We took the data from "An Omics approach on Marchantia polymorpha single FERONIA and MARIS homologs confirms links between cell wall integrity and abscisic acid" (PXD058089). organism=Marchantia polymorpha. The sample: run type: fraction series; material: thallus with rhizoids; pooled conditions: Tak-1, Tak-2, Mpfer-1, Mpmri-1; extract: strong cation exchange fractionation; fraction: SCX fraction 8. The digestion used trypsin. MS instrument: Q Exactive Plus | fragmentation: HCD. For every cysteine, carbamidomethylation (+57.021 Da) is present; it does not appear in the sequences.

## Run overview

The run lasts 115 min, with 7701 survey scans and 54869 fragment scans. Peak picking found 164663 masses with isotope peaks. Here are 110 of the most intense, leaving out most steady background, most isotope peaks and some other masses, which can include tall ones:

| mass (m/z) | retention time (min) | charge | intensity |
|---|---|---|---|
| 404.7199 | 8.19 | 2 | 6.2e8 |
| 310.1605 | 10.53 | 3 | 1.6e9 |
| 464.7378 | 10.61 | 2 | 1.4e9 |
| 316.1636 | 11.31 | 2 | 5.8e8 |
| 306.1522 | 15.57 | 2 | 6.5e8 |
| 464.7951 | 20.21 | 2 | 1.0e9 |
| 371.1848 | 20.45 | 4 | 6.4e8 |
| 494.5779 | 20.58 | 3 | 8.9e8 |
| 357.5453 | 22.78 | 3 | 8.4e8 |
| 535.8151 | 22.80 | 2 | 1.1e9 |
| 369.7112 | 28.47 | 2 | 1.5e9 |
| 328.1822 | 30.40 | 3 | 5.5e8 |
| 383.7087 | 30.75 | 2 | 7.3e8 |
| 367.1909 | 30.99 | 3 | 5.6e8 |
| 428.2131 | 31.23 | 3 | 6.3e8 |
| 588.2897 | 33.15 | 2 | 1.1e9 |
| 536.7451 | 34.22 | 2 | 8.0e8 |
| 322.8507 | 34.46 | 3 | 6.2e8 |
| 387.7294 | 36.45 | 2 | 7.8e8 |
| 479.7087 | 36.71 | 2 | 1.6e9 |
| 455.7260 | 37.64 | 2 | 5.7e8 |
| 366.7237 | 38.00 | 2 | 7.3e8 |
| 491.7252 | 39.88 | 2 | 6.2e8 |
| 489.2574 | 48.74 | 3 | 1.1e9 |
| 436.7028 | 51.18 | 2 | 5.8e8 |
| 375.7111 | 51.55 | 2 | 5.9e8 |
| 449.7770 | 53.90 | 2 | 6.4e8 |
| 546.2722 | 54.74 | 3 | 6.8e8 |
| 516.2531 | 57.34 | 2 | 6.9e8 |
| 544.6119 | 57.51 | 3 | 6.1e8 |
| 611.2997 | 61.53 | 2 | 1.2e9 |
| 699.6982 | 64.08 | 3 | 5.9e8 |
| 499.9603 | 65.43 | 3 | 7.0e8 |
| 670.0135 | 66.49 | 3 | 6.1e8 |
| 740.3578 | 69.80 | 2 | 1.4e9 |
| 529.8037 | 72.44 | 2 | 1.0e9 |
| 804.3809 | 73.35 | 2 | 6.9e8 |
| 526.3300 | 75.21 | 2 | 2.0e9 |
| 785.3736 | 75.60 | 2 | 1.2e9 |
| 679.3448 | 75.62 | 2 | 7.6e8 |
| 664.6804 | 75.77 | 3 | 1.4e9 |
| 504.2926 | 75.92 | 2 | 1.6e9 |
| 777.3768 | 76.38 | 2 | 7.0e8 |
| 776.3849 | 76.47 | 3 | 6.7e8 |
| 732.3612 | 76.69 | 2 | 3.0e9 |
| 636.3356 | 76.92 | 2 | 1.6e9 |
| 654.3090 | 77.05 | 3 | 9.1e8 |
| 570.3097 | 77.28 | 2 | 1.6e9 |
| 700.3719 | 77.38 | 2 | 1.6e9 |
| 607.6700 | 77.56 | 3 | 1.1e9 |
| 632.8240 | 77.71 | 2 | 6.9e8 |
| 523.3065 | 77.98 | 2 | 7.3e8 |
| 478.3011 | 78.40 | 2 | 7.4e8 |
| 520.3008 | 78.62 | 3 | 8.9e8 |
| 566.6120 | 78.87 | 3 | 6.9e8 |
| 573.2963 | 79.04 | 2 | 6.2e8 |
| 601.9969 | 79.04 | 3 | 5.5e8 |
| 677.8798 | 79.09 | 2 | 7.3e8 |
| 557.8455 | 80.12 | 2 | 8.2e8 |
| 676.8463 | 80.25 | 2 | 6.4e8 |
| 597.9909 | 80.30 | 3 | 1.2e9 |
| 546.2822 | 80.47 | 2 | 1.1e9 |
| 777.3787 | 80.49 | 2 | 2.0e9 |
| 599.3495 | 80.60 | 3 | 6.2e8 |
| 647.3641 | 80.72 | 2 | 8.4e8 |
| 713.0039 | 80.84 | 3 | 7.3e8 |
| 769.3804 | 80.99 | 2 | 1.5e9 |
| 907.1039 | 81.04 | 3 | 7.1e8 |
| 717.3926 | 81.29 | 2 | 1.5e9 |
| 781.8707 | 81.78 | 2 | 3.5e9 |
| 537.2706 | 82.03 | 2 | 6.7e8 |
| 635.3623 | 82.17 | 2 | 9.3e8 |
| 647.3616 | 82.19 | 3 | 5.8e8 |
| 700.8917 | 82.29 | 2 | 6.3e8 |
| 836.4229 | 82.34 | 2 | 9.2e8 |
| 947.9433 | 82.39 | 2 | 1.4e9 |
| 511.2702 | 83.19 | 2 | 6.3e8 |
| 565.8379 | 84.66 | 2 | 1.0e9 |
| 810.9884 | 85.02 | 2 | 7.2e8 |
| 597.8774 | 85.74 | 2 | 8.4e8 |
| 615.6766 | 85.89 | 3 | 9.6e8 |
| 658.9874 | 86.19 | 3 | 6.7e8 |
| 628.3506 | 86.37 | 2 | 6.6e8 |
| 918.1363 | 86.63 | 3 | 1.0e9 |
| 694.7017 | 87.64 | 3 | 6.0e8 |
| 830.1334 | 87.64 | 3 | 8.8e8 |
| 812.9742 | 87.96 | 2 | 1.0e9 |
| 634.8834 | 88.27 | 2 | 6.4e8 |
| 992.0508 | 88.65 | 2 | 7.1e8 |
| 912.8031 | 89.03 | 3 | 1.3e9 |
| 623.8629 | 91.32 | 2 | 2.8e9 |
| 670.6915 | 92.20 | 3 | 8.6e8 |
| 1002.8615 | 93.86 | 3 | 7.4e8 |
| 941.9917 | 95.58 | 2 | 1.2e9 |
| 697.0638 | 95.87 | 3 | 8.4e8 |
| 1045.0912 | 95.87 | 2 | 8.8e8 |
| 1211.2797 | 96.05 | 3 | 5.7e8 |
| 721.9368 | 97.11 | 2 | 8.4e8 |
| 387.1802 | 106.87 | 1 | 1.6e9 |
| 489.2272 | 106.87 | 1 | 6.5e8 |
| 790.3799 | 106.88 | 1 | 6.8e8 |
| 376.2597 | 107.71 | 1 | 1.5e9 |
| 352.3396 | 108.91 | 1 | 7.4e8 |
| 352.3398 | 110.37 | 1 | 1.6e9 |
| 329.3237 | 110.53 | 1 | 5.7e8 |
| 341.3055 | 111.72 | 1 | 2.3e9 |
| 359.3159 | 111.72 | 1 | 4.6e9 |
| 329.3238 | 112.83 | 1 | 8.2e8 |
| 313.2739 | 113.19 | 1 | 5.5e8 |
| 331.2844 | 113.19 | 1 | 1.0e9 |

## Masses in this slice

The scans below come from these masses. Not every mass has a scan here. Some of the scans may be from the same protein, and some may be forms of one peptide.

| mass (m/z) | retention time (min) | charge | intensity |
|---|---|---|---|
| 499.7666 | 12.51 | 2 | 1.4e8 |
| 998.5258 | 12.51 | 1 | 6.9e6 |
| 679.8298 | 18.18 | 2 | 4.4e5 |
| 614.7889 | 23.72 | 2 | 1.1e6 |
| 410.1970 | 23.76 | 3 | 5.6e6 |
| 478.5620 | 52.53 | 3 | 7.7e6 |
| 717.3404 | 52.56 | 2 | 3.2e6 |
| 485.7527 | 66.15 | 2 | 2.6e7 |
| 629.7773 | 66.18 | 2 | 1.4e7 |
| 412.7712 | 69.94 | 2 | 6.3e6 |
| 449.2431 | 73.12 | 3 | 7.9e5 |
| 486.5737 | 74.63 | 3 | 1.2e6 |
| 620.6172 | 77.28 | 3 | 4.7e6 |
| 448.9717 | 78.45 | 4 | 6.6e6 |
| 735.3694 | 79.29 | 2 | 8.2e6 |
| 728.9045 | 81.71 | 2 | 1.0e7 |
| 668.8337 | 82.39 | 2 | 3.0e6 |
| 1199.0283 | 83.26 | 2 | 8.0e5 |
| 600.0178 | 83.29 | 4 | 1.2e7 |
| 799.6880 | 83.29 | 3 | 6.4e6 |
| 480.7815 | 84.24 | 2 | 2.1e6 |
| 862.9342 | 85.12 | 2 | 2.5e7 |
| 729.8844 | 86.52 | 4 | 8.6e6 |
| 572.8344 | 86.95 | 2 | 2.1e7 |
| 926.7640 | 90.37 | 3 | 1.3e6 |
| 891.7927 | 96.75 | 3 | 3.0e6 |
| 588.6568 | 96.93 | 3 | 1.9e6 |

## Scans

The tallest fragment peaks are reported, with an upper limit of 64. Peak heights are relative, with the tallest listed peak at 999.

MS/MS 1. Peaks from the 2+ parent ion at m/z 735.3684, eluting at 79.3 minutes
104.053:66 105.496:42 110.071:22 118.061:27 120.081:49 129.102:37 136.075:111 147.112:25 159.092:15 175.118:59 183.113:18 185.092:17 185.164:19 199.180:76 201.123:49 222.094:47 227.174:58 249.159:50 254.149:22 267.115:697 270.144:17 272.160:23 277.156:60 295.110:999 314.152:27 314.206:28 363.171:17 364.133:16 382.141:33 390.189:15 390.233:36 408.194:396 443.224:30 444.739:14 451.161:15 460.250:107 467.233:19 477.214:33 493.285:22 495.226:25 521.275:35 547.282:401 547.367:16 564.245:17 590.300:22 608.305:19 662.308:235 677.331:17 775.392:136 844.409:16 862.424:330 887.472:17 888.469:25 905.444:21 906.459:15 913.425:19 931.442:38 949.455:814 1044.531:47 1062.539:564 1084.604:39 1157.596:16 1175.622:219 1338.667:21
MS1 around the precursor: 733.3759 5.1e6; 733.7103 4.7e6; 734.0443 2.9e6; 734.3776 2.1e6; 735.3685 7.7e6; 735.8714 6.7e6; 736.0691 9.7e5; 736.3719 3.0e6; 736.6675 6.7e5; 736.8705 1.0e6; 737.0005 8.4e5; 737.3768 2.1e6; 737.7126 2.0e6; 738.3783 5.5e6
Best match: MYILSSLDSPTSR, confident, 99%
Protein: Peptidase S9 prolyl oligopeptidase catalytic domain-containing protein (Mp_5g01370, A0AAF6BDS2)
Identified fragments: b_2 = 295.11, y_9 = 949.46, a_2 = 267.12, y_10 = 1062.54, y_5 = 547.28, b_3 = 408.19, y_8 = 862.42, y_6 = 662.31, y_11 = 1175.62, y_7 = 775.39, Y immonium = 136.08, y_4 = 460.25, int. IL-CO = 199.18, M immonium = 104.05, int. YI = 277.16, y_1 = 175.12, int. IL = 227.17, int. YI-CO = 249.16, int. LS = 201.12, y_10-H2O = 1044.53, y_9-H2O = 931.44, b_4 = 521.28, y_4-NH3 = 443.22, int. ILS = 314.21, b_5-H2O = 590.30, a_4 = 493.29, b_8-H2O = 905.44, b_5 = 608.31, int. LS-H2O = 183.11, int. SP = 185.09, b_6-H2O = 677.33, y_8-H2O = 844.41

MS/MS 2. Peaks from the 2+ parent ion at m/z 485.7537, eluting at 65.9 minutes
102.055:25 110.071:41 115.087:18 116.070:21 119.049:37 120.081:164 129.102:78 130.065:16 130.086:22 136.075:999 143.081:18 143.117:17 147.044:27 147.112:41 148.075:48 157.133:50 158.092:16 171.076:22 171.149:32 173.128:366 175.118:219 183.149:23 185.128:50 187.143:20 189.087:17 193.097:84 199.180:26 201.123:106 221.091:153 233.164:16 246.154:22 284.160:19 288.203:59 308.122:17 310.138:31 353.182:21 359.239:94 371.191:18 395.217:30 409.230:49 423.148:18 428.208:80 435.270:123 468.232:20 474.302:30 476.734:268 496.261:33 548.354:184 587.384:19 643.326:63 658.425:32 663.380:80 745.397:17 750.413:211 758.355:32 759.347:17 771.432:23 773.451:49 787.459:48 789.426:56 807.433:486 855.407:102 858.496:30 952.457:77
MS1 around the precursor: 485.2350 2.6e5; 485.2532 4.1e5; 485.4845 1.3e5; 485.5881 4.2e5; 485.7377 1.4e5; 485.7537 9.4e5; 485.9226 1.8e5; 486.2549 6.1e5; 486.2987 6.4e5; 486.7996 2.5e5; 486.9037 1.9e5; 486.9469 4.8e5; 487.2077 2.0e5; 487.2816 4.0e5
Best match: YGSDLFIR, confident, 99%
Protein: Phosphoadenosine phosphosulphate reductase domain-containing protein (AXG93_93s1480, A0A176WSC7)
Identified fragments: Y immonium = 136.08, y_7 = 807.43, y_1 = 175.12, y_6 = 750.41, y_4 = 548.35, F immonium = 120.08, b_2 = 221.09, y_3 = 435.27, a_2 = 193.10, y_5 = 663.38, y_2 = 288.20, y_7-H2O = 789.43, y_7-H2O(2+) = 395.22, b_4 = 423.15, b_3 = 308.12, y_1-NH3 = 158.09
Apparently also in the isolation window: SLSTIPPDFSPHR, charge 3, m/z 485.25; its peaks: b_2 = 201.12, y_3 = 409.23, y_4 = 496.26, y_5 = 643.33, y_6 = 758.36, y_7 = 855.41, y_8 = 952.46

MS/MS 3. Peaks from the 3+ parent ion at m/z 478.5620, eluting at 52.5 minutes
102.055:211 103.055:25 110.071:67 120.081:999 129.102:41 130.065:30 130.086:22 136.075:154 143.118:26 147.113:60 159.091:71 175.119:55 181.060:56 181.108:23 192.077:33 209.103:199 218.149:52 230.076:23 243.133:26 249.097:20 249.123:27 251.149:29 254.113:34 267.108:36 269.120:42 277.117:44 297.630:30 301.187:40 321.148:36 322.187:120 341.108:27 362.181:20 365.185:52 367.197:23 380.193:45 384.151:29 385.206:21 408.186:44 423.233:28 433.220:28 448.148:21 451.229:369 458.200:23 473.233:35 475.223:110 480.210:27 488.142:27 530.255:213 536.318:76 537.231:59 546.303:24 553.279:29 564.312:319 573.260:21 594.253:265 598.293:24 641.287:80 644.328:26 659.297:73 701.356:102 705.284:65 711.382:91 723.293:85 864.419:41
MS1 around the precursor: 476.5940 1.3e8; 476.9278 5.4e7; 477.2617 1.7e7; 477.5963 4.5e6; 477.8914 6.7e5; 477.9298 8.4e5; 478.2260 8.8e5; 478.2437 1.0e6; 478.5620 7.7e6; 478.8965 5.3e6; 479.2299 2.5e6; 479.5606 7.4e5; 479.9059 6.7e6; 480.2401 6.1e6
Best match: AHLEIFEGGDM[Oxidation]AK, confident, 99%
Protein: Phosphoadenosine phosphosulphate reductase domain-containing protein (AXG93_93s1480, A0A176WSC7)
Identified fragments: F immonium = 120.08, b_4 = 451.23, b_5 = 564.31, y_6 = 594.25, y_6-CH4SO = 530.26, E immonium = 102.06, b_2 = 209.10, b_3 = 322.19, b_6 = 711.38, y_7 = 723.29, a_5 = 536.32, y_7-CH4SO = 659.30, H immonium = 110.07, y_7-H2O = 705.28, y_1 = 147.11, y_5 = 537.23, y_3 = 365.19, y_2 = 218.15, int. HLE = 380.19, int. FE = 277.12, y_5(2+) = 269.12, y_1-H2O = 129.10, y_3-CH4SO = 301.19, y_5-CH4SO = 473.23, y_6(2+) = 297.63, int. HL = 251.15, b_4-H2O = 433.22, a_4 = 423.23, int. FE-CO = 249.12, y_4 = 480.21, int. LE = 243.13, b_5-H2O = 546.30, int. GGD = 230.08, a_2 = 181.11, y_1-NH3 = 130.09, int. HLE-H2O = 362.18

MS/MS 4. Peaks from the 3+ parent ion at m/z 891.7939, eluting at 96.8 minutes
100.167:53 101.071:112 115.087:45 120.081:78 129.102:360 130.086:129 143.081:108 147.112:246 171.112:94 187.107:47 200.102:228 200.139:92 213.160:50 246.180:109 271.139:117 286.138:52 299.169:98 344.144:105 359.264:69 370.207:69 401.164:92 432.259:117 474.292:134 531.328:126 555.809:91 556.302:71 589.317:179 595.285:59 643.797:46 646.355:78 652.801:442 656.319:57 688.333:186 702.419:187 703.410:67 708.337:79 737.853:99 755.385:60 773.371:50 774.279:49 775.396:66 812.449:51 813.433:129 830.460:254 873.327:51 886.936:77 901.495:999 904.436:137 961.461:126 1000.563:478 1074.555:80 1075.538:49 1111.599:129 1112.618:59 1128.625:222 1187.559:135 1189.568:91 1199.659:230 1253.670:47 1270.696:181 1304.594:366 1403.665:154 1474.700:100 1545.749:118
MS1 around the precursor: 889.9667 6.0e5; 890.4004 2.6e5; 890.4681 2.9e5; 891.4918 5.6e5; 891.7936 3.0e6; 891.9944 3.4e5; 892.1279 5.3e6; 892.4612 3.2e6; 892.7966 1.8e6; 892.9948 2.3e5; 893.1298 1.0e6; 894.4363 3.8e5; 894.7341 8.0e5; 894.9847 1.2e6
Best match: KFGVVDEEGLDDVAAQVAQLDDLVK, confident, 99%
Protein: AAA+ ATPase domain-containing protein (AXG93_146s1020, A0A176W7G6)
Identified fragments: y_8 = 901.50, y_9 = 1000.56, b_12(2+) = 652.80, b_12 = 1304.59, y_1-H2O = 129.10, y_7 = 830.46, y_1 = 147.11, y_11 = 1199.66, int. AQ = 200.10, y_10 = 1128.63, y_12 = 1270.70, y_5 = 589.32, b_13 = 1403.67, b_8 = 904.44, y_4 = 474.29, y_1-NH3 = 130.09, y_10-NH3 = 1111.60, y_7-NH3 = 813.43, b_5 = 531.33, b_9 = 961.46, b_15 = 1545.75, int. AAQ = 271.14, b_4 = 432.26, Q immonium = 101.07, y_2 = 246.18, int. AA = 143.08, int. VDE = 344.14, b_14 = 1474.70, b_14(2+) = 737.85, int. AQV = 299.17, int. GL = 171.11, int. GLDD = 401.16, y_10-H2O(2+) = 555.81, b_11 = 1189.57, b_6 = 646.36, F immonium = 120.08, b_17(2+) = 886.94, y_10-NH3(2+) = 556.30, int. VAAQ = 370.21, y_3 = 359.26, b_7 = 775.40, b_11(2+) = 595.29, int. GLD = 286.14, y_7-H2O = 812.45, int. LV = 213.16, b_15(2+) = 773.37, y_12-NH3 = 1253.67, b_12-H2O(2+) = 643.80, int. AA-CO = 115.09

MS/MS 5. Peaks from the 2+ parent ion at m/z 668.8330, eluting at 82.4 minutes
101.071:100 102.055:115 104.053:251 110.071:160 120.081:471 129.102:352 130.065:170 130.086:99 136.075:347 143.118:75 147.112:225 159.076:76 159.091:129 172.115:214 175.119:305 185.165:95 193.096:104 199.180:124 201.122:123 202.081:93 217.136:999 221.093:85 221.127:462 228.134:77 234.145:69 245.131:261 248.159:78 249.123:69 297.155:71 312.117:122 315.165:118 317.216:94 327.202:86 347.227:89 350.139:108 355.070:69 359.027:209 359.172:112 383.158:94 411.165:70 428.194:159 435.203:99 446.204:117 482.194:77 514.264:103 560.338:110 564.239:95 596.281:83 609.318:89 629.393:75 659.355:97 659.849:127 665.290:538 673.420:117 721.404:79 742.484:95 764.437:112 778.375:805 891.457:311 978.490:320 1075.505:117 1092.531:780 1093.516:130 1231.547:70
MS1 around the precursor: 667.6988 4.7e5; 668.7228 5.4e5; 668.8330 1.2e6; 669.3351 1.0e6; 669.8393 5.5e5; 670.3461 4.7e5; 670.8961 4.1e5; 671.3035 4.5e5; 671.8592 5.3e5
Best match: MLNSLLTEMER, confident, 99%
Protein: AAA+ ATPase domain-containing protein (AXG93_146s1020, A0A176W7G6)
Identified fragments: a_2 = 217.14, y_6 = 778.38, y_9 = 1092.53, y_5 = 665.29, y_8 = 978.49, y_7 = 891.46, y_1 = 175.12, b_2 = 245.13, M immonium = 104.05, b_4-H2O = 428.19, int. SL = 201.12, int. LNS = 315.17, y_9-NH3 = 1075.51, b_4 = 446.20, E immonium = 102.06, b_3 = 359.17, y_3 = 435.20, y_4 = 564.24, int. NS = 202.08, int. LN = 228.13, int. LNS-H2O = 297.16

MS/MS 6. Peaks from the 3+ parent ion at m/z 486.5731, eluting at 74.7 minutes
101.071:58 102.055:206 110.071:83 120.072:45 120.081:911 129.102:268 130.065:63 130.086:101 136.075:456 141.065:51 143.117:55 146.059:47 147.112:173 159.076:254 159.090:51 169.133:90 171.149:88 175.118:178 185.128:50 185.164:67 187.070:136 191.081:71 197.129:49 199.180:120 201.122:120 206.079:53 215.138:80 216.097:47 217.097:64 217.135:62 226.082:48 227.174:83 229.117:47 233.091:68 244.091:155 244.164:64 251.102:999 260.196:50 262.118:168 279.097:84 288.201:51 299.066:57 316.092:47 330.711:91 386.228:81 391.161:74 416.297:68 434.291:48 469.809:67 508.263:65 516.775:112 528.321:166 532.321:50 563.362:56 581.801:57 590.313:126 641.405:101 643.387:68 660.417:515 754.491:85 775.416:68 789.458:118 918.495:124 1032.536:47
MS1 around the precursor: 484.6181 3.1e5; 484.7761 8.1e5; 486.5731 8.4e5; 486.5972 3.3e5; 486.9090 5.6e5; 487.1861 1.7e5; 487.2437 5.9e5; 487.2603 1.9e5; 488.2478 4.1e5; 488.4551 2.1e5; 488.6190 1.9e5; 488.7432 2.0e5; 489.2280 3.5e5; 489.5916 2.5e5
Best match: DYFNEEPFLRK, confident, 99%
Protein: L-arabinokinase (AXG93_1130s1240, A0A176VHR8)
Identified fragments: a_2 = 251.10, F immonium = 120.08, y_5 = 660.42, Y immonium = 136.08, y_1-H2O = 129.10, E immonium = 102.06, y_1 = 147.11, int. FN = 262.12, int. NE = 244.09, y_9(2+) = 590.31, y_7 = 918.50, y_6 = 789.46, y_8(2+) = 516.78, y_1-NH3 = 130.09, y_5(2+) = 330.71, b_2 = 279.10, y_6-H2O(2+) = 386.23, int. FNE = 391.16, y_5-NH3 = 643.39, y_3 = 416.30, y_8-NH3(2+) = 508.26, y_9-NH3(2+) = 581.80, y_4 = 563.36, int. NE-H2O = 226.08, int. NE-CO = 216.10, y_8 = 1032.54

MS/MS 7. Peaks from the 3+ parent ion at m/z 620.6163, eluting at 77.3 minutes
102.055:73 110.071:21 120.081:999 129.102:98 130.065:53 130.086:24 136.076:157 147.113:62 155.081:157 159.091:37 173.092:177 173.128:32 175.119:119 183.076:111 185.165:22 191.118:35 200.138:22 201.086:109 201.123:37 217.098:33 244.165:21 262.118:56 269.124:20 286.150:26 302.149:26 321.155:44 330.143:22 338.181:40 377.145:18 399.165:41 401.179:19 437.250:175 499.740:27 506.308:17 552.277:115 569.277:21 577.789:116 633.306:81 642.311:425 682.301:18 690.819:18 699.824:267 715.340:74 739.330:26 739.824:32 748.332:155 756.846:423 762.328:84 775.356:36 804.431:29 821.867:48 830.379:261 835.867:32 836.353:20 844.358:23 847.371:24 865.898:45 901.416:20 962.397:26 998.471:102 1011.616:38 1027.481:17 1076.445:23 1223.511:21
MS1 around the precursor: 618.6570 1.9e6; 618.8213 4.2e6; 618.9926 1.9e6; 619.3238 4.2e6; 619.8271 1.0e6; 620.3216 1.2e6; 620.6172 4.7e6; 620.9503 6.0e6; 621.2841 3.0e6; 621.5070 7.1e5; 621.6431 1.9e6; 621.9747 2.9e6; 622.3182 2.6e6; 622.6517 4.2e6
Best match: EAFNDERPWYDVYR, confident, 99%
Protein: AAA+ ATPase domain-containing protein (AXG93_146s1020, A0A176W7G6)
Identified fragments: F immonium = 120.08, y_9(2+) = 642.31, y_11(2+) = 756.85, y_10(2+) = 699.82, y_12(2+) = 830.38, a_2 = 173.09, y_3 = 437.25, Y immonium = 136.08, y_11-NH3(2+) = 748.33, y_1 = 175.12, y_8(2+) = 577.79, y_4 = 552.28, b_2-H2O = 183.08, b_2 = 201.09, y_7 = 998.47, y_9-H2O(2+) = 633.31, y_5 = 715.34, a_1 = 102.06, int. FN = 262.12, y_12-NH3(2+) = 821.87, y_13(2+) = 865.90, y_2-NH3 = 321.16, y_2 = 338.18, W immonium = 159.09, y_7(2+) = 499.74, int. ER = 286.15, b_7-H2O = 844.36, b_3-H2O = 330.14, y_8-NH3(2+) = 569.28, y_6 = 901.42, int. DER = 401.18, int. FND = 377.15, y_10-H2O(2+) = 690.82

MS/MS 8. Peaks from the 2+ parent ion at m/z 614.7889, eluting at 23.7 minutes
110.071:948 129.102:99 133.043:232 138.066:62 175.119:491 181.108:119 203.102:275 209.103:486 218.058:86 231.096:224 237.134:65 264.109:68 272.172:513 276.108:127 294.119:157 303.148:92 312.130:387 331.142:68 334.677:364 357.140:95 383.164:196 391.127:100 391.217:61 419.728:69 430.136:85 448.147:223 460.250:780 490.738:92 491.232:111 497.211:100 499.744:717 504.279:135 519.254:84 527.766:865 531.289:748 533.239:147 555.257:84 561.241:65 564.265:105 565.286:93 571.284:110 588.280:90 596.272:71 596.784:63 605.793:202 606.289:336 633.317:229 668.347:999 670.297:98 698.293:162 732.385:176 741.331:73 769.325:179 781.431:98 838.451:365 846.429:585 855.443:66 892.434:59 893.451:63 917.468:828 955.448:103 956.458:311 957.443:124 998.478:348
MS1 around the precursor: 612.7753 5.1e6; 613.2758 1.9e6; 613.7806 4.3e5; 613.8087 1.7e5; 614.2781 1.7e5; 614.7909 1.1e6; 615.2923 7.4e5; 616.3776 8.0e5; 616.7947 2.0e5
Best match: TECGIHAPTSR, confident, 99%
Protein: Phosphoadenosine phosphosulphate reductase domain-containing protein (AXG93_93s1480, A0A176WSC7)
Identified fragments: y_6 = 668.35, H immonium = 110.07, y_4 = 460.25, y_5 = 531.29, y_9(2+) = 499.74, y_1 = 175.12, int. HA = 209.10, y_8 = 838.45, y_6(2+) = 334.68, y_9 = 998.48, a_2 = 203.10, C(cam) immonium = 133.04, b_2 = 231.10, b_4 = 448.15, b_7 = 769.33, b_6 = 698.29, a_5 = 533.24, int. HA-CO = 181.11, y_9-NH3(2+) = 491.23, y_10(2+) = 564.27, b_3 = 391.13, y_7 = 781.43, a_6 = 670.30, y_9-H2O(2+) = 490.74, int. CG = 218.06, b_4-H2O = 430.14, y_10-H2O(2+) = 555.26, a_7 = 741.33, y_8(2+) = 419.73, int. CGI = 331.14, b_5 = 561.24, y_7(2+) = 391.22

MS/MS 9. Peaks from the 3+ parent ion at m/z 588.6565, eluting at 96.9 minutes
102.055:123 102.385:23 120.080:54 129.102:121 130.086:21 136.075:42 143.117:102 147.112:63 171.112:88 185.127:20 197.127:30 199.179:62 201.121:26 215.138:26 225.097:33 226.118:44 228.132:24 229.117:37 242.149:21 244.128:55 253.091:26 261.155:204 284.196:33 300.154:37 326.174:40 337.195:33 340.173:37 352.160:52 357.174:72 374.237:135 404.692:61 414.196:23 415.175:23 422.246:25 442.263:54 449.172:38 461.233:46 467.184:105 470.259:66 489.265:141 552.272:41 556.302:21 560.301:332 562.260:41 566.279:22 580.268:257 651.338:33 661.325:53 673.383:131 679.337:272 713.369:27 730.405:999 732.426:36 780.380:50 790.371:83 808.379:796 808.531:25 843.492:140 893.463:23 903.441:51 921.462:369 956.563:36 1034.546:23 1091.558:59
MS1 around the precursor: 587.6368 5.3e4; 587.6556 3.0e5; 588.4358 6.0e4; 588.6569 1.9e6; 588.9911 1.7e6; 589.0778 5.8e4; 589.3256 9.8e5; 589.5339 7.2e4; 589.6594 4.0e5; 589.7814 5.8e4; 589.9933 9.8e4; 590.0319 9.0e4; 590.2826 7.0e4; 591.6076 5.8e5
Best match: unidentified

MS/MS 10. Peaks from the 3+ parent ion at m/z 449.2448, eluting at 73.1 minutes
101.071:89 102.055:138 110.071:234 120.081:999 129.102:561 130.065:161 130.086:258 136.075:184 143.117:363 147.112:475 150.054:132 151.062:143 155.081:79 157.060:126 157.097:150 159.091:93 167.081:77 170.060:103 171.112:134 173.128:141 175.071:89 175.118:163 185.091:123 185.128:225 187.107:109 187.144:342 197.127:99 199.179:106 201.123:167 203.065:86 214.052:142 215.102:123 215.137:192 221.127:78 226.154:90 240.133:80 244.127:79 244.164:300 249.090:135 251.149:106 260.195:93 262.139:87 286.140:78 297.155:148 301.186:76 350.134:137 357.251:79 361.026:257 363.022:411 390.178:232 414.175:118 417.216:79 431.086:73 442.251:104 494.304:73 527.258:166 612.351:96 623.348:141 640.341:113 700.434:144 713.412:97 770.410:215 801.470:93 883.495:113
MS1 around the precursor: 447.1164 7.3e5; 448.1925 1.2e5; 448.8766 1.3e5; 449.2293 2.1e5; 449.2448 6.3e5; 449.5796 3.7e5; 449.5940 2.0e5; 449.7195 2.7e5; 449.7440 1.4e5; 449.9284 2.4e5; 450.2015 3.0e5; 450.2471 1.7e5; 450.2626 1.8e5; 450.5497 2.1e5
Best match: TM[Oxidation]TLLFEHLPK, confident, 99%
Protein: Peptidase S9 prolyl oligopeptidase catalytic domain-containing protein (Mp_5g01370, A0AAF6BDS2)
Identified fragments: F immonium = 120.08, y_1-H2O = 129.10, y_1 = 147.11, y_2 = 244.16, y_1-NH3 = 130.09, H immonium = 110.07, y_6 = 770.41, int. LFEH = 527.26, y_5 = 623.35, E immonium = 102.06, b_3 = 350.13, b_2 = 249.09, b_2-CH4SO = 185.09, int. FEH = 414.18, y_7 = 883.50, y_7(2+) = 442.25, y_2-H2O = 226.15, y_3 = 357.25, b_3-CH4SO = 286.14, y_4 = 494.30

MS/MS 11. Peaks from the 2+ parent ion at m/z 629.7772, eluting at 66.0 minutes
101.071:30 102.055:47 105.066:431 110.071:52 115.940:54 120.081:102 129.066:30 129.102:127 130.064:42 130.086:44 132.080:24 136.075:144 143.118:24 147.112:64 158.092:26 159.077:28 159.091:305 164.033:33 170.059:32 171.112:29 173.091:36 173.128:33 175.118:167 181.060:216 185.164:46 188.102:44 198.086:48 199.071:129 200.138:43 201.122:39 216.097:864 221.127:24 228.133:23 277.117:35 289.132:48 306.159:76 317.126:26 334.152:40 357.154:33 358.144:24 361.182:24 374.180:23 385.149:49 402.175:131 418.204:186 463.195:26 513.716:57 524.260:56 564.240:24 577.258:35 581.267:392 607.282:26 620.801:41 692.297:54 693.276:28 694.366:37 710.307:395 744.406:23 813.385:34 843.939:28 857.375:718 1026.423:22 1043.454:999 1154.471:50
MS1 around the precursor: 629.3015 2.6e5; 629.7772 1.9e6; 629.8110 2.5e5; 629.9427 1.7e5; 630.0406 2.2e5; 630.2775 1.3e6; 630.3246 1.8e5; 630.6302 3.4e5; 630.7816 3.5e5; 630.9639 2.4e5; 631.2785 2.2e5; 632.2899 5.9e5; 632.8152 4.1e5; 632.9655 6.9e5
Best match: SQWFEYGGER, confident, 99%
Protein: Phosphoadenosine phosphosulphate reductase domain-containing protein (AXG93_93s1480, A0A176WSC7)
Identified fragments: y_8 = 1043.45, b_2 = 216.10, y_7 = 857.38, y_6 = 710.31, y_5 = 581.27, W immonium = 159.09, y_4 = 418.20, y_1 = 175.12, Y immonium = 136.08, b_3 = 402.18, b_2-NH3 = 199.07, F immonium = 120.08, int. WF-CO = 306.16, y_8-NH3(2+) = 513.72, y_6-H2O = 692.30, b_3-NH3 = 385.15, b_2-H2O = 198.09, E immonium = 102.06, a_2 = 188.10, int. WF = 334.15, y_9-H2O(2+) = 577.26, int. FE = 277.12, Q immonium = 101.07, y_6-NH3 = 693.28, y_1-NH3 = 158.09, int. WFE = 463.20, y_5-NH3 = 564.24, y_3 = 361.18, a_3 = 374.18, y_8-NH3 = 1026.42

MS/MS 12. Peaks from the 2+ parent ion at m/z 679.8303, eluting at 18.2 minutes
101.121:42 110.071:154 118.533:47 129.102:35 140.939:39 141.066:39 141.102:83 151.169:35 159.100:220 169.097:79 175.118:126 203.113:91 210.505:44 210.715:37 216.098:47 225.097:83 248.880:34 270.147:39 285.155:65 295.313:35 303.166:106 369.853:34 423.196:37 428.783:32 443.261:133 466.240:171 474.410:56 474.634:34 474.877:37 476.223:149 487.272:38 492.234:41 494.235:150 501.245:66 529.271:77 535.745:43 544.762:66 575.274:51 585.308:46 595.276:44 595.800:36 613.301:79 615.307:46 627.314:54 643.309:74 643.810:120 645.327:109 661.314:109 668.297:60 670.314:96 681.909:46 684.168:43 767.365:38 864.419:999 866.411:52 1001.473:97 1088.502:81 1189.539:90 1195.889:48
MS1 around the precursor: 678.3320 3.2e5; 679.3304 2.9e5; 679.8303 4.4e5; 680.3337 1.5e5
Best match: APTSHPVYENSR via the M+1 peak, confident, 99%
Protein: L-arabinokinase (AXG93_1130s1240, A0A176VHR8)
Identified fragments: y_7 = 864.42, a_5 = 466.24, H immonium = 110.07, b_5 = 494.24, b_5-H2O = 476.22, y_1 = 175.12, y_11(2+) = 643.81, y_8 = 1001.47, precursor-H2O(2+) = 670.31, y_10 = 1189.54, a_2 = 141.10, int. SH = 225.10, y_9 = 1088.50, b_2 = 169.10, y_9(2+) = 544.76, y_8(2+) = 501.25, y_5 = 668.30, y_10(2+) = 595.28, y_9-H2O(2+) = 535.75, y_8-H2O(2+) = 492.23, b_3 = 270.15, y_6 = 767.37, int. PTSH = 423.20

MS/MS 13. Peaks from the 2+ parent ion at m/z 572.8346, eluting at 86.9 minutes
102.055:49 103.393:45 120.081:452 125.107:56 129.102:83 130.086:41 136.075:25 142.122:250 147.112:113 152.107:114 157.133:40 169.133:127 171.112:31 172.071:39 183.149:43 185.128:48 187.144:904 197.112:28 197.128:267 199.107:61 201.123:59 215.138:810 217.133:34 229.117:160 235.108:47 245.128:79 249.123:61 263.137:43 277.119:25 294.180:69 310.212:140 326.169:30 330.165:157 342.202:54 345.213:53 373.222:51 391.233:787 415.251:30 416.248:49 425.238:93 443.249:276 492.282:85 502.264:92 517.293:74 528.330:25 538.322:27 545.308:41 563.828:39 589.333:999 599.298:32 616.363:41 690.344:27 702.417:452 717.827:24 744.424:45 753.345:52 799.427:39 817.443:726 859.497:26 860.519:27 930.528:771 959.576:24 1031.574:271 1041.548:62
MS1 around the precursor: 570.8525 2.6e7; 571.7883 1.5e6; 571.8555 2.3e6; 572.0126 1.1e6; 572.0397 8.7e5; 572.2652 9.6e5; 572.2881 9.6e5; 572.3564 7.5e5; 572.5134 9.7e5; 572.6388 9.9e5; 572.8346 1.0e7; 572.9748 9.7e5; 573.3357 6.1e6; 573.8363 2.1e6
Best match: no confident match

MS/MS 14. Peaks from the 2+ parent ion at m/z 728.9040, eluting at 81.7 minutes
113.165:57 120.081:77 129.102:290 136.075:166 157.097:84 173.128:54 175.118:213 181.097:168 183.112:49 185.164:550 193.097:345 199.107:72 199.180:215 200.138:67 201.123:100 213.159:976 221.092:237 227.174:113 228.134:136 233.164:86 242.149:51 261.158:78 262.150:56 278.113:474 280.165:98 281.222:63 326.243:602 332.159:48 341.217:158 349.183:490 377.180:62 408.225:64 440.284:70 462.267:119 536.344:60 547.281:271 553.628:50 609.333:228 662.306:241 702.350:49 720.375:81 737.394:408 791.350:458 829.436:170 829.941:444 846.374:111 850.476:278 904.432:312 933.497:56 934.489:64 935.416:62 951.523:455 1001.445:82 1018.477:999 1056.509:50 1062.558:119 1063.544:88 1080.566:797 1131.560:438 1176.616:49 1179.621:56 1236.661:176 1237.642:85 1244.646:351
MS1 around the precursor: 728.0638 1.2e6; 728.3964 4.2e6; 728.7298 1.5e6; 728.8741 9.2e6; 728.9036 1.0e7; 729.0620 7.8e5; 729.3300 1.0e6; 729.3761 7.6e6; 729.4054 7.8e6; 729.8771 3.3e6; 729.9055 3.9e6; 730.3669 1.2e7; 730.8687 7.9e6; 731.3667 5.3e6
Best match: LVLINLEDGSVER, confident, 99%
Protein: Peptidase S9 prolyl oligopeptidase catalytic domain-containing protein (Mp_5g01370, A0AAF6BDS2)
Identified fragments: y_9 = 1018.48, b_2 = 213.16, b_3 = 326.24, a_2 = 185.16, y_7 = 791.35, y_10 = 1131.56, y_11 = 1244.65, y_8 = 904.43, y_5 = 547.28, y_6 = 662.31, int. LI-CO = 199.18, y_1 = 175.12, int. LIN = 341.22, int. IN = 228.13, int. LI = 227.17, y_9-NH3 = 1001.45, int. VLIN = 440.28, int. IN-CO = 200.14, b_5-NH3 = 536.34

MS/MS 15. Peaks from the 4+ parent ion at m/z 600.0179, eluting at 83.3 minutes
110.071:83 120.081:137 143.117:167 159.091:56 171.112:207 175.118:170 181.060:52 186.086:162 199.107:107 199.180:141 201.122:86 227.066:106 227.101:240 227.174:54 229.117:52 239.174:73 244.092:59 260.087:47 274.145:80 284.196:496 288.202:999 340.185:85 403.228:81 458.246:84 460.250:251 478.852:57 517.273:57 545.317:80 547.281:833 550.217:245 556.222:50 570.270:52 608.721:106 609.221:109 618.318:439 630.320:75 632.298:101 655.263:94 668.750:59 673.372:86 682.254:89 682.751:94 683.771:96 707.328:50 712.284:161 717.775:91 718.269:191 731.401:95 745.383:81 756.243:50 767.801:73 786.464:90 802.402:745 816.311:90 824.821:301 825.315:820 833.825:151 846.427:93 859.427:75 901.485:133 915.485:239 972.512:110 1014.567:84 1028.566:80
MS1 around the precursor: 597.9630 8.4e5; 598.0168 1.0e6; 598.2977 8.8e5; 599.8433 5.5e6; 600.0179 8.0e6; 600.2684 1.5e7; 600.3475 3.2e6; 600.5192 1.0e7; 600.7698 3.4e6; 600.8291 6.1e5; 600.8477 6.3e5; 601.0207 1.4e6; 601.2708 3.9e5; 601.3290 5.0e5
Best match: QDGGGDEDWHHFAVDLASGDIR, probable, 90%
Protein: Peptidase S9 prolyl oligopeptidase catalytic domain-containing protein (Mp_5g01370, A0AAF6BDS2)
Identified fragments: y_2 = 288.20, y_5 = 547.28, b_15-NH3(2+) = 825.32, y_6 = 618.32, b_15-H2O(2+) = 824.82, y_4 = 460.25, int. AV = 171.11, b_13-NH3(2+) = 718.27, y_1 = 175.12, int. AV-CO = 143.12, b_15(2+) = 833.83, F immonium = 120.08, b_11-H2O(2+) 13C = 609.22, b_11-H2O(2+) = 608.72, b_2-NH3 = 227.07, y_7 = 731.40, b_12-NH3(2+) = 682.75, y_8 = 846.43, b_13-H2O(2+) = 717.78, b_12-H2O(2+) = 682.25, int. DL-CO = 201.12, H immonium = 110.07, y_3 = 403.23, y_5(2+) = 274.15, b_14-NH3(2+) = 767.80, b_2 = 244.09, W immonium = 159.09, int. DL = 229.12, b_8-H2O = 756.24, b_15(3+) = 556.22, int. SGD = 260.09
Apparently also in the isolation window: ANLDLQWLAR, charge 2, m/z 600.33; its peaks: b_2 = 186.09, y_4 = 545.32, y_5 = 673.37, y_6 = 786.46, y_7 = 901.49, y_8 = 1014.57

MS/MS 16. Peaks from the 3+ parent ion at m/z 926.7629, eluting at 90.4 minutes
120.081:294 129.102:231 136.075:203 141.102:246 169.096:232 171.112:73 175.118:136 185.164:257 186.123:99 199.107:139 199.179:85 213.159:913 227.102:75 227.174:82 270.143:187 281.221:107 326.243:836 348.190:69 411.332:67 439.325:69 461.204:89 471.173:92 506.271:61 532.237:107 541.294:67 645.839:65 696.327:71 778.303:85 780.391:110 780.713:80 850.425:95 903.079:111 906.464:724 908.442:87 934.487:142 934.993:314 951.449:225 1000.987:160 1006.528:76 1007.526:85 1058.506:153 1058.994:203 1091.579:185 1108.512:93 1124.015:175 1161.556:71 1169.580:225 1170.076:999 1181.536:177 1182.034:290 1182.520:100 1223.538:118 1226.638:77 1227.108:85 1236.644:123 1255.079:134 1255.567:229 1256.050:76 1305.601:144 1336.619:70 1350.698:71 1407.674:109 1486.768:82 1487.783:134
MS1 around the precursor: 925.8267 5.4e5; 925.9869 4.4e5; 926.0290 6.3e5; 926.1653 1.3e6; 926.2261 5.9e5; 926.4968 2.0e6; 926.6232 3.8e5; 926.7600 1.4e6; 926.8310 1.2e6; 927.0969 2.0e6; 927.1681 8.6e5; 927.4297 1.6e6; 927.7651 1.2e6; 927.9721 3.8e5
Best match: APTFDMDVSDFFDAQGKPISYEAAR, confident, 99%
Protein: L-arabinokinase (AXG93_1130s1240, A0A176VHR8)
Identified fragments: y_8 = 906.46, F immonium = 120.08, y_21(2+) 13C = 1182.03, a_2 = 141.10, b_2 = 169.10, y_17(2+) = 951.45, Y immonium = 136.08, b_3 = 270.14, y_10 = 1091.58, y_21(2+) = 1181.54, y_20(2+) = 1124.02, y_18(2+) = 1000.99, y_19(2+) = 1058.51, y_23(2+) = 1305.60, y_1 = 175.12, y_24(3+) = 903.08, b_5 = 532.24, y_15(2+) = 850.43, int. PTFD = 461.20, b_7 = 778.30, y_6 = 696.33, y_12(2+) = 645.84
Apparently also in the isolation window: VLLLPEEDPNAVHIMVATGTGIAPYR, charge 3, m/z 926.16; its peaks: b_2 = 213.16, b_3 = 326.24, b_4 = 439.33, y_4 = 506.27, y_10 = 1006.53, y_14 = 1486.77

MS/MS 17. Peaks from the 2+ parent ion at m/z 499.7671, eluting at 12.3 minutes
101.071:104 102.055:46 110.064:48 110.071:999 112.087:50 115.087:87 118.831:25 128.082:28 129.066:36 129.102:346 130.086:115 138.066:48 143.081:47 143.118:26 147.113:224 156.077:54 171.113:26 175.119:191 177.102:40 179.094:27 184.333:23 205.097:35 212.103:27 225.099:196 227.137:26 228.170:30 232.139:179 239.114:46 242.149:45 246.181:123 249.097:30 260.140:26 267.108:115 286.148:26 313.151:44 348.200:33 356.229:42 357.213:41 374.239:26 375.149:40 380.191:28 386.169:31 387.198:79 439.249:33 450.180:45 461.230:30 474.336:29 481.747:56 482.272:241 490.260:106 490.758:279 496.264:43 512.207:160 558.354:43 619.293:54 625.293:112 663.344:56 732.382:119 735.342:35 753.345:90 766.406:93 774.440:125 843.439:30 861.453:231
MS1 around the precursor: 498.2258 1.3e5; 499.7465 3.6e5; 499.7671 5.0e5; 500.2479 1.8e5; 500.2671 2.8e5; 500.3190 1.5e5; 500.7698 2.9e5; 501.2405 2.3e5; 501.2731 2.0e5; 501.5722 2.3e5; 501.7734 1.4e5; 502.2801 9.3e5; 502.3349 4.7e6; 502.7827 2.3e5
Best match: HSSEAIQVK, confident, 99%
Protein: AAA+ ATPase domain-containing protein (AXG93_146s1020, A0A176W7G6)
Identified fragments: H immonium = 110.07, y_1-H2O = 129.10, precursor-H2O(2+) = 490.76, y_8 = 861.45, y_1 = 147.11, b_2 = 225.10, b_5 = 512.21, y_7 = 774.44, y_2 = 246.18, y_1-NH3 = 130.09, b_6 = 625.29, Q immonium = 101.07, b_7 = 753.35, E immonium = 102.06, int. IQ = 242.15, b_6(2+) = 313.15, y_5 = 558.35, y_3-H2O = 356.23, y_3-NH3 = 357.21, int. SSEA = 375.15, b_7-H2O = 735.34, y_2-H2O = 228.17, y_3 = 374.24

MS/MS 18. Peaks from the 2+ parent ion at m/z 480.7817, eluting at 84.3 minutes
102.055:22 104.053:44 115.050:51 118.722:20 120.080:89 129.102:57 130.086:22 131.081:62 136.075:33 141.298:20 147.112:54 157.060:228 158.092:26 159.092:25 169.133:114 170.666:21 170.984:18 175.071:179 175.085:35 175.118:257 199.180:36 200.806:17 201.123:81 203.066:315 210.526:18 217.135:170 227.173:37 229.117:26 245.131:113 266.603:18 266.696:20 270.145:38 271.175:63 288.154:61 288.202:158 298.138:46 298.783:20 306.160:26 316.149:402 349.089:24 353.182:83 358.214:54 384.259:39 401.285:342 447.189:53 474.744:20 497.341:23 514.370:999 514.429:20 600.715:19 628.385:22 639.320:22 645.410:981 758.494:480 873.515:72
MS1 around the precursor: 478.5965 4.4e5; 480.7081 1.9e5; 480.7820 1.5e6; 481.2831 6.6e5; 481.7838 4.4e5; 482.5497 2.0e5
Best match: SDLMLLLR, confident, 99%
Protein: AAA+ ATPase domain-containing protein (AXG93_146s1020, A0A176W7G6)
Identified fragments: y_4 = 514.37, y_5 = 645.41, y_6 = 758.49, b_3 = 316.15, y_3 = 401.29, b_2 = 203.07, y_1 = 175.12, a_2 = 175.07, int. LM-CO = 217.14, y_2 = 288.20, int. LM = 245.13, int. DL-CO = 201.12, y_7 = 873.52, y_2-NH3 = 271.18, a_3 = 288.15, int. LML = 358.21, b_4 = 447.19, b_3-H2O = 298.14, M immonium = 104.05, y_3-NH3 = 384.26, int. LL = 227.17, int. LL-CO = 199.18, y_1-NH3 = 158.09, int. DL = 229.12, y_4-NH3 = 497.34, y_5-NH3 = 628.39

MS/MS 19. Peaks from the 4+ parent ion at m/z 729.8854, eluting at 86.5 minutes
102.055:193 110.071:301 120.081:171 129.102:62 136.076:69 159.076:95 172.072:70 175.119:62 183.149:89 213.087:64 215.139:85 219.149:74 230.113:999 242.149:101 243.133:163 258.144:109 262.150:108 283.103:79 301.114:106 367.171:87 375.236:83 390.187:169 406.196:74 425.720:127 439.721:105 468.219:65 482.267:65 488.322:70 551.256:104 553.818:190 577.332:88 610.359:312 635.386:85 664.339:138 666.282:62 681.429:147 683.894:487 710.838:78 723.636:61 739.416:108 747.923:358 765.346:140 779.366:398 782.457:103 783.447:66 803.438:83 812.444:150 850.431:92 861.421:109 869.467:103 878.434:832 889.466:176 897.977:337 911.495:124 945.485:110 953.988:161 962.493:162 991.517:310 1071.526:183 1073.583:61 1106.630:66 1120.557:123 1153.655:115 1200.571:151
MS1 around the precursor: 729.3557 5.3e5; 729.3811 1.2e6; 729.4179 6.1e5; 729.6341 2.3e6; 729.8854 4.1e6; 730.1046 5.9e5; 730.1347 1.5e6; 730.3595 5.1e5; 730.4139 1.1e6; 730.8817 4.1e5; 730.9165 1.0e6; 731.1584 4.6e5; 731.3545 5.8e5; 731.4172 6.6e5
Best match: no confident match

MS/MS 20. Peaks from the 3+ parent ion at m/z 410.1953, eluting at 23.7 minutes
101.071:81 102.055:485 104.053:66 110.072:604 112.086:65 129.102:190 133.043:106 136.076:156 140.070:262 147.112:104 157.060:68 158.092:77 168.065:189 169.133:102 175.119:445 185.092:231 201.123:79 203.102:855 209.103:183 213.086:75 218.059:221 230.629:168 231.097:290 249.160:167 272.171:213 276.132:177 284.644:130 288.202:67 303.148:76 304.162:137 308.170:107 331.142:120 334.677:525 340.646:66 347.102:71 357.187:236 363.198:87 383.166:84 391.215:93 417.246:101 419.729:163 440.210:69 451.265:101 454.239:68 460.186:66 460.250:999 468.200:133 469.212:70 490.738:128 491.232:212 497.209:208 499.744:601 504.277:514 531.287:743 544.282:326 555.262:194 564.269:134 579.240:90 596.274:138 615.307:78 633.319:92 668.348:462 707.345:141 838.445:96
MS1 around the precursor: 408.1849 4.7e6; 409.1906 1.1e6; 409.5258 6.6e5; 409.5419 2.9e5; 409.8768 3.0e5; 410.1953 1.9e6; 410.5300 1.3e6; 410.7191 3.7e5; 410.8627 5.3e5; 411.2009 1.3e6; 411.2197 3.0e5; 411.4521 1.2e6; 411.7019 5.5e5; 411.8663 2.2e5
Same neutral mass as scan 8, at another charge and at about the same time. The peaks in common include that scan's y_5, y_6, y_6(2+), y_7(2+), y_8, y_8(2+), y_9(2+) and y_10(2+).
Best match: TECGIHAPTSR, confident, 99%
Protein: Phosphoadenosine phosphosulphate reductase domain-containing protein (AXG93_93s1480, A0A176WSC7)
Identified fragments: y_4 = 460.25, a_2 = 203.10, y_5 = 531.29, H immonium = 110.07, y_9(2+) = 499.74, y_6(2+) = 334.68, E immonium = 102.06, y_6 = 668.35, y_1 = 175.12, b_2 = 231.10, int. CG = 218.06, y_9-NH3(2+) = 491.23, y_10-H2O(2+) = 555.26, int. HA = 209.10, y_4(2+) = 230.63, y_8(2+) = 419.73, y_10(2+) = 564.27, int. CGIH = 468.20, y_9-H2O(2+) = 490.74, int. CGI = 331.14, int. GIH = 308.17, C(cam) immonium = 133.04, y_8 = 838.45, y_7(2+) = 391.22, y_3 = 363.20, y_1-NH3 = 158.09, b_2-H2O = 213.09, int. ECG = 347.10, int. ECGI = 460.19, b_6-H2O(2+) = 340.65, R-NH3 immonium = 112.09

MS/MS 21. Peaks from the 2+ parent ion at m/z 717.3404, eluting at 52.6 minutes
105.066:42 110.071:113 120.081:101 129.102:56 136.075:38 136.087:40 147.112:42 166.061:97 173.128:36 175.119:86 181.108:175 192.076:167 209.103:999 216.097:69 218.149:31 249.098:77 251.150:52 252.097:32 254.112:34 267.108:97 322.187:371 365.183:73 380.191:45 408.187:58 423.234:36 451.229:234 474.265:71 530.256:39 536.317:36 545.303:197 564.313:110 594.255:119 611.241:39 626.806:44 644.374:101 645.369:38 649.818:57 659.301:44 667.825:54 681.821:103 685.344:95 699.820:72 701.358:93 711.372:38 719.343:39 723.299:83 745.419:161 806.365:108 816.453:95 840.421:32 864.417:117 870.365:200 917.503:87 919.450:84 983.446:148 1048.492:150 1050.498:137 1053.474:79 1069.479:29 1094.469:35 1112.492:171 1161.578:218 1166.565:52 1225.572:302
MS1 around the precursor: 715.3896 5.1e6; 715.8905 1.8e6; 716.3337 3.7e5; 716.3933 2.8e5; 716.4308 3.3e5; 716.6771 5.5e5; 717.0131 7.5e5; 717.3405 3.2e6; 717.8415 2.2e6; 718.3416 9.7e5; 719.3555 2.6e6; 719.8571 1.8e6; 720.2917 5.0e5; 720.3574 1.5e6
Same neutral mass as scan 3, in a different charge state and at about the same time. Shared peaks include scan 3's b_4, b_5, b_6, y_1, y_2, y_3, y_6 and y_7.
Best match: AHLEIFEGGDM[Oxidation]AK, confident, 99%
Protein: Phosphoadenosine phosphosulphate reductase domain-containing protein (AXG93_93s1480, A0A176WSC7)
Identified fragments: b_2 = 209.10, b_3 = 322.19, y_11 = 1225.57, b_4 = 451.23, y_11-CH4SO = 1161.58, y_8 = 870.37, a_2 = 181.11, y_10 = 1112.49, y_10-CH4SO = 1048.49, y_9 = 983.45, y_6 = 594.26, H immonium = 110.07, b_5 = 564.31, y_8-CH4SO = 806.37, y_12(2+) = 681.82, F immonium = 120.08, precursor-CH4SO(2+) = 685.34, y_9-CH4SO = 919.45, y_7 = 723.30, y_3 = 365.18, y_12-CH4SO(2+) = 649.82, y_1-H2O = 129.10, int. HL = 251.15, int. HLE = 380.19, y_7-CH4SO = 659.30, y_1 = 147.11, y_6-CH4SO = 530.26, b_6 = 711.37, a_5 = 536.32, a_4 = 423.23, y_10-H2O = 1094.47, b_7 = 840.42, y_2 = 218.15

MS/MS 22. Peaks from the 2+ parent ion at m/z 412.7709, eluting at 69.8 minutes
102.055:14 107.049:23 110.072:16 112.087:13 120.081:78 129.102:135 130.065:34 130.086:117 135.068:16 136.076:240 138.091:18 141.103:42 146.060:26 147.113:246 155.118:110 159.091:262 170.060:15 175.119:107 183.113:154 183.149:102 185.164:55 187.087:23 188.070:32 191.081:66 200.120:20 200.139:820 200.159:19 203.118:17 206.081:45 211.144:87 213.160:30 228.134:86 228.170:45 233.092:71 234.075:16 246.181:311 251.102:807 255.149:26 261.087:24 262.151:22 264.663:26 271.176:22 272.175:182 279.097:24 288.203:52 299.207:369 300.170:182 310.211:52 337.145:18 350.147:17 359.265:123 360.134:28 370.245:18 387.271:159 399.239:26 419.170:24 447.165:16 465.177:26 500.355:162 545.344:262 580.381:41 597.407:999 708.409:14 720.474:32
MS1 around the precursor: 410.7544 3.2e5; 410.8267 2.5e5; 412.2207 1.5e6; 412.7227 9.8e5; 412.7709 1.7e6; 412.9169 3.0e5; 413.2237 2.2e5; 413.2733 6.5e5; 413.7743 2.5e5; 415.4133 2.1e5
Best match: NLPLVLR, probable, 90%
Protein: Peptidase S9 prolyl oligopeptidase catalytic domain-containing protein (Mp_5g01370, A0AAF6BDS2)
Identified fragments: y_5 = 597.41, a_2 = 200.14, y_5(2+) = 299.21, y_4 = 500.36, y_3 = 387.27, y_1 = 175.12, b_2 = 228.13, int. PLV = 310.21, y_2 = 288.20, y_5-NH3 = 580.38, y_2-NH3 = 271.18, y_3-NH3 = 370.25, R-NH3 immonium = 112.09

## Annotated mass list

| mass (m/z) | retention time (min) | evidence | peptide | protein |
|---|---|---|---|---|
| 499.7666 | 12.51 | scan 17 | HSSEAIQVK | AAA+ ATPase domain-containing protein (A0A176W7G6) |
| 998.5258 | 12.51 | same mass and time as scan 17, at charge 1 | HSSEAIQVK | AAA+ ATPase domain-containing protein (A0A176W7G6) |
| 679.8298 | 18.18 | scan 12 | APTSHPVYENSR via the M+1 peak | L-arabinokinase (A0A176VHR8) |
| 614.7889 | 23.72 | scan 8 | TECGIHAPTSR | Phosphoadenosine phosphosulphate reductase domain-containing protein (A0A176WSC7) |
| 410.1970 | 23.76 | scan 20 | TECGIHAPTSR | Phosphoadenosine phosphosulphate reductase domain-containing protein (A0A176WSC7) |
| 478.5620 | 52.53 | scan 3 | AHLEIFEGGDM[Oxidation]AK | Phosphoadenosine phosphosulphate reductase domain-containing protein (A0A176WSC7) |
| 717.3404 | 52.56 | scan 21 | AHLEIFEGGDM[Oxidation]AK | Phosphoadenosine phosphosulphate reductase domain-containing protein (A0A176WSC7) |
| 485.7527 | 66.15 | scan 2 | YGSDLFIR | Phosphoadenosine phosphosulphate reductase domain-containing protein (A0A176WSC7) |
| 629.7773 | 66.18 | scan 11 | SQWFEYGGER | Phosphoadenosine phosphosulphate reductase domain-containing protein (A0A176WSC7) |
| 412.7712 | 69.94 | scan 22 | NLPLVLR | Peptidase S9 prolyl oligopeptidase catalytic domain-containing protein (A0AAF6BDS2) |
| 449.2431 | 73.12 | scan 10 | TM[Oxidation]TLLFEHLPK | Peptidase S9 prolyl oligopeptidase catalytic domain-containing protein (A0AAF6BDS2) |
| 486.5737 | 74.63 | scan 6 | DYFNEEPFLRK | L-arabinokinase (A0A176VHR8) |
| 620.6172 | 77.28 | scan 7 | EAFNDERPWYDVYR | AAA+ ATPase domain-containing protein (A0A176W7G6) |
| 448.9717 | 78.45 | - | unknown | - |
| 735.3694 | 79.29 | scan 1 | MYILSSLDSPTSR | Peptidase S9 prolyl oligopeptidase catalytic domain-containing protein (A0AAF6BDS2) |
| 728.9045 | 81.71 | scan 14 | LVLINLEDGSVER | Peptidase S9 prolyl oligopeptidase catalytic domain-containing protein (A0AAF6BDS2) |
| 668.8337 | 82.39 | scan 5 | MLNSLLTEMER | AAA+ ATPase domain-containing protein (A0A176W7G6) |
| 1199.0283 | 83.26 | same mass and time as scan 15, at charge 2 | QDGGGDEDWHHFAVDLASGDIR | Peptidase S9 prolyl oligopeptidase catalytic domain-containing protein (A0AAF6BDS2) |
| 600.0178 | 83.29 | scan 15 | QDGGGDEDWHHFAVDLASGDIR | Peptidase S9 prolyl oligopeptidase catalytic domain-containing protein (A0AAF6BDS2) |
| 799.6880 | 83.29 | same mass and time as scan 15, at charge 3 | QDGGGDEDWHHFAVDLASGDIR | Peptidase S9 prolyl oligopeptidase catalytic domain-containing protein (A0AAF6BDS2) |
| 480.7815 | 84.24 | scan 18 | SDLMLLLR | AAA+ ATPase domain-containing protein (A0A176W7G6) |
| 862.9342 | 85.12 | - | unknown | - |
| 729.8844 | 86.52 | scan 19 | unknown | - |
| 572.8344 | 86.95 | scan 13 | unknown | - |
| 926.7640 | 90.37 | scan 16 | APTFDMDVSDFFDAQGKPISYEAAR | L-arabinokinase (A0A176VHR8) |
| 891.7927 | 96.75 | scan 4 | KFGVVDEEGLDDVAAQVAQLDDLVK | AAA+ ATPase domain-containing protein (A0A176W7G6) |
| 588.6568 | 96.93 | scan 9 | unknown | - |

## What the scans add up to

- Scans 1, 10, 14, 15 and 22: 5 peptides of Peptidase S9 prolyl oligopeptidase catalytic domain-containing protein (Mp_5g01370, A0AAF6BDS2). These scans cover residues 94-115, 234-259, 357-367 and 403-409 of its 655 residues.
- Scans 2, 3, 8, 11, 20 and 21: 4 peptides of Phosphoadenosine phosphosulphate reductase domain-containing protein (AXG93_93s1480, A0A176WSC7). These scans cover residues 189-196, 235-247, 293-302 and 318-328 of its 328 residues.
- Scans 4, 5, 7, 17 and 18: 5 peptides of AAA+ ATPase domain-containing protein (AXG93_146s1020, A0A176W7G6). These scans cover residues 44-51, 400-424, 509-522, 568-576 and 787-797 of its 1186 residues.
- Scans 6, 12 and 16: 3 peptides of L-arabinokinase (AXG93_1130s1240, A0A176VHR8). These scans cover residues 428-438, 710-734 and 991-1002 of its 1143 residues.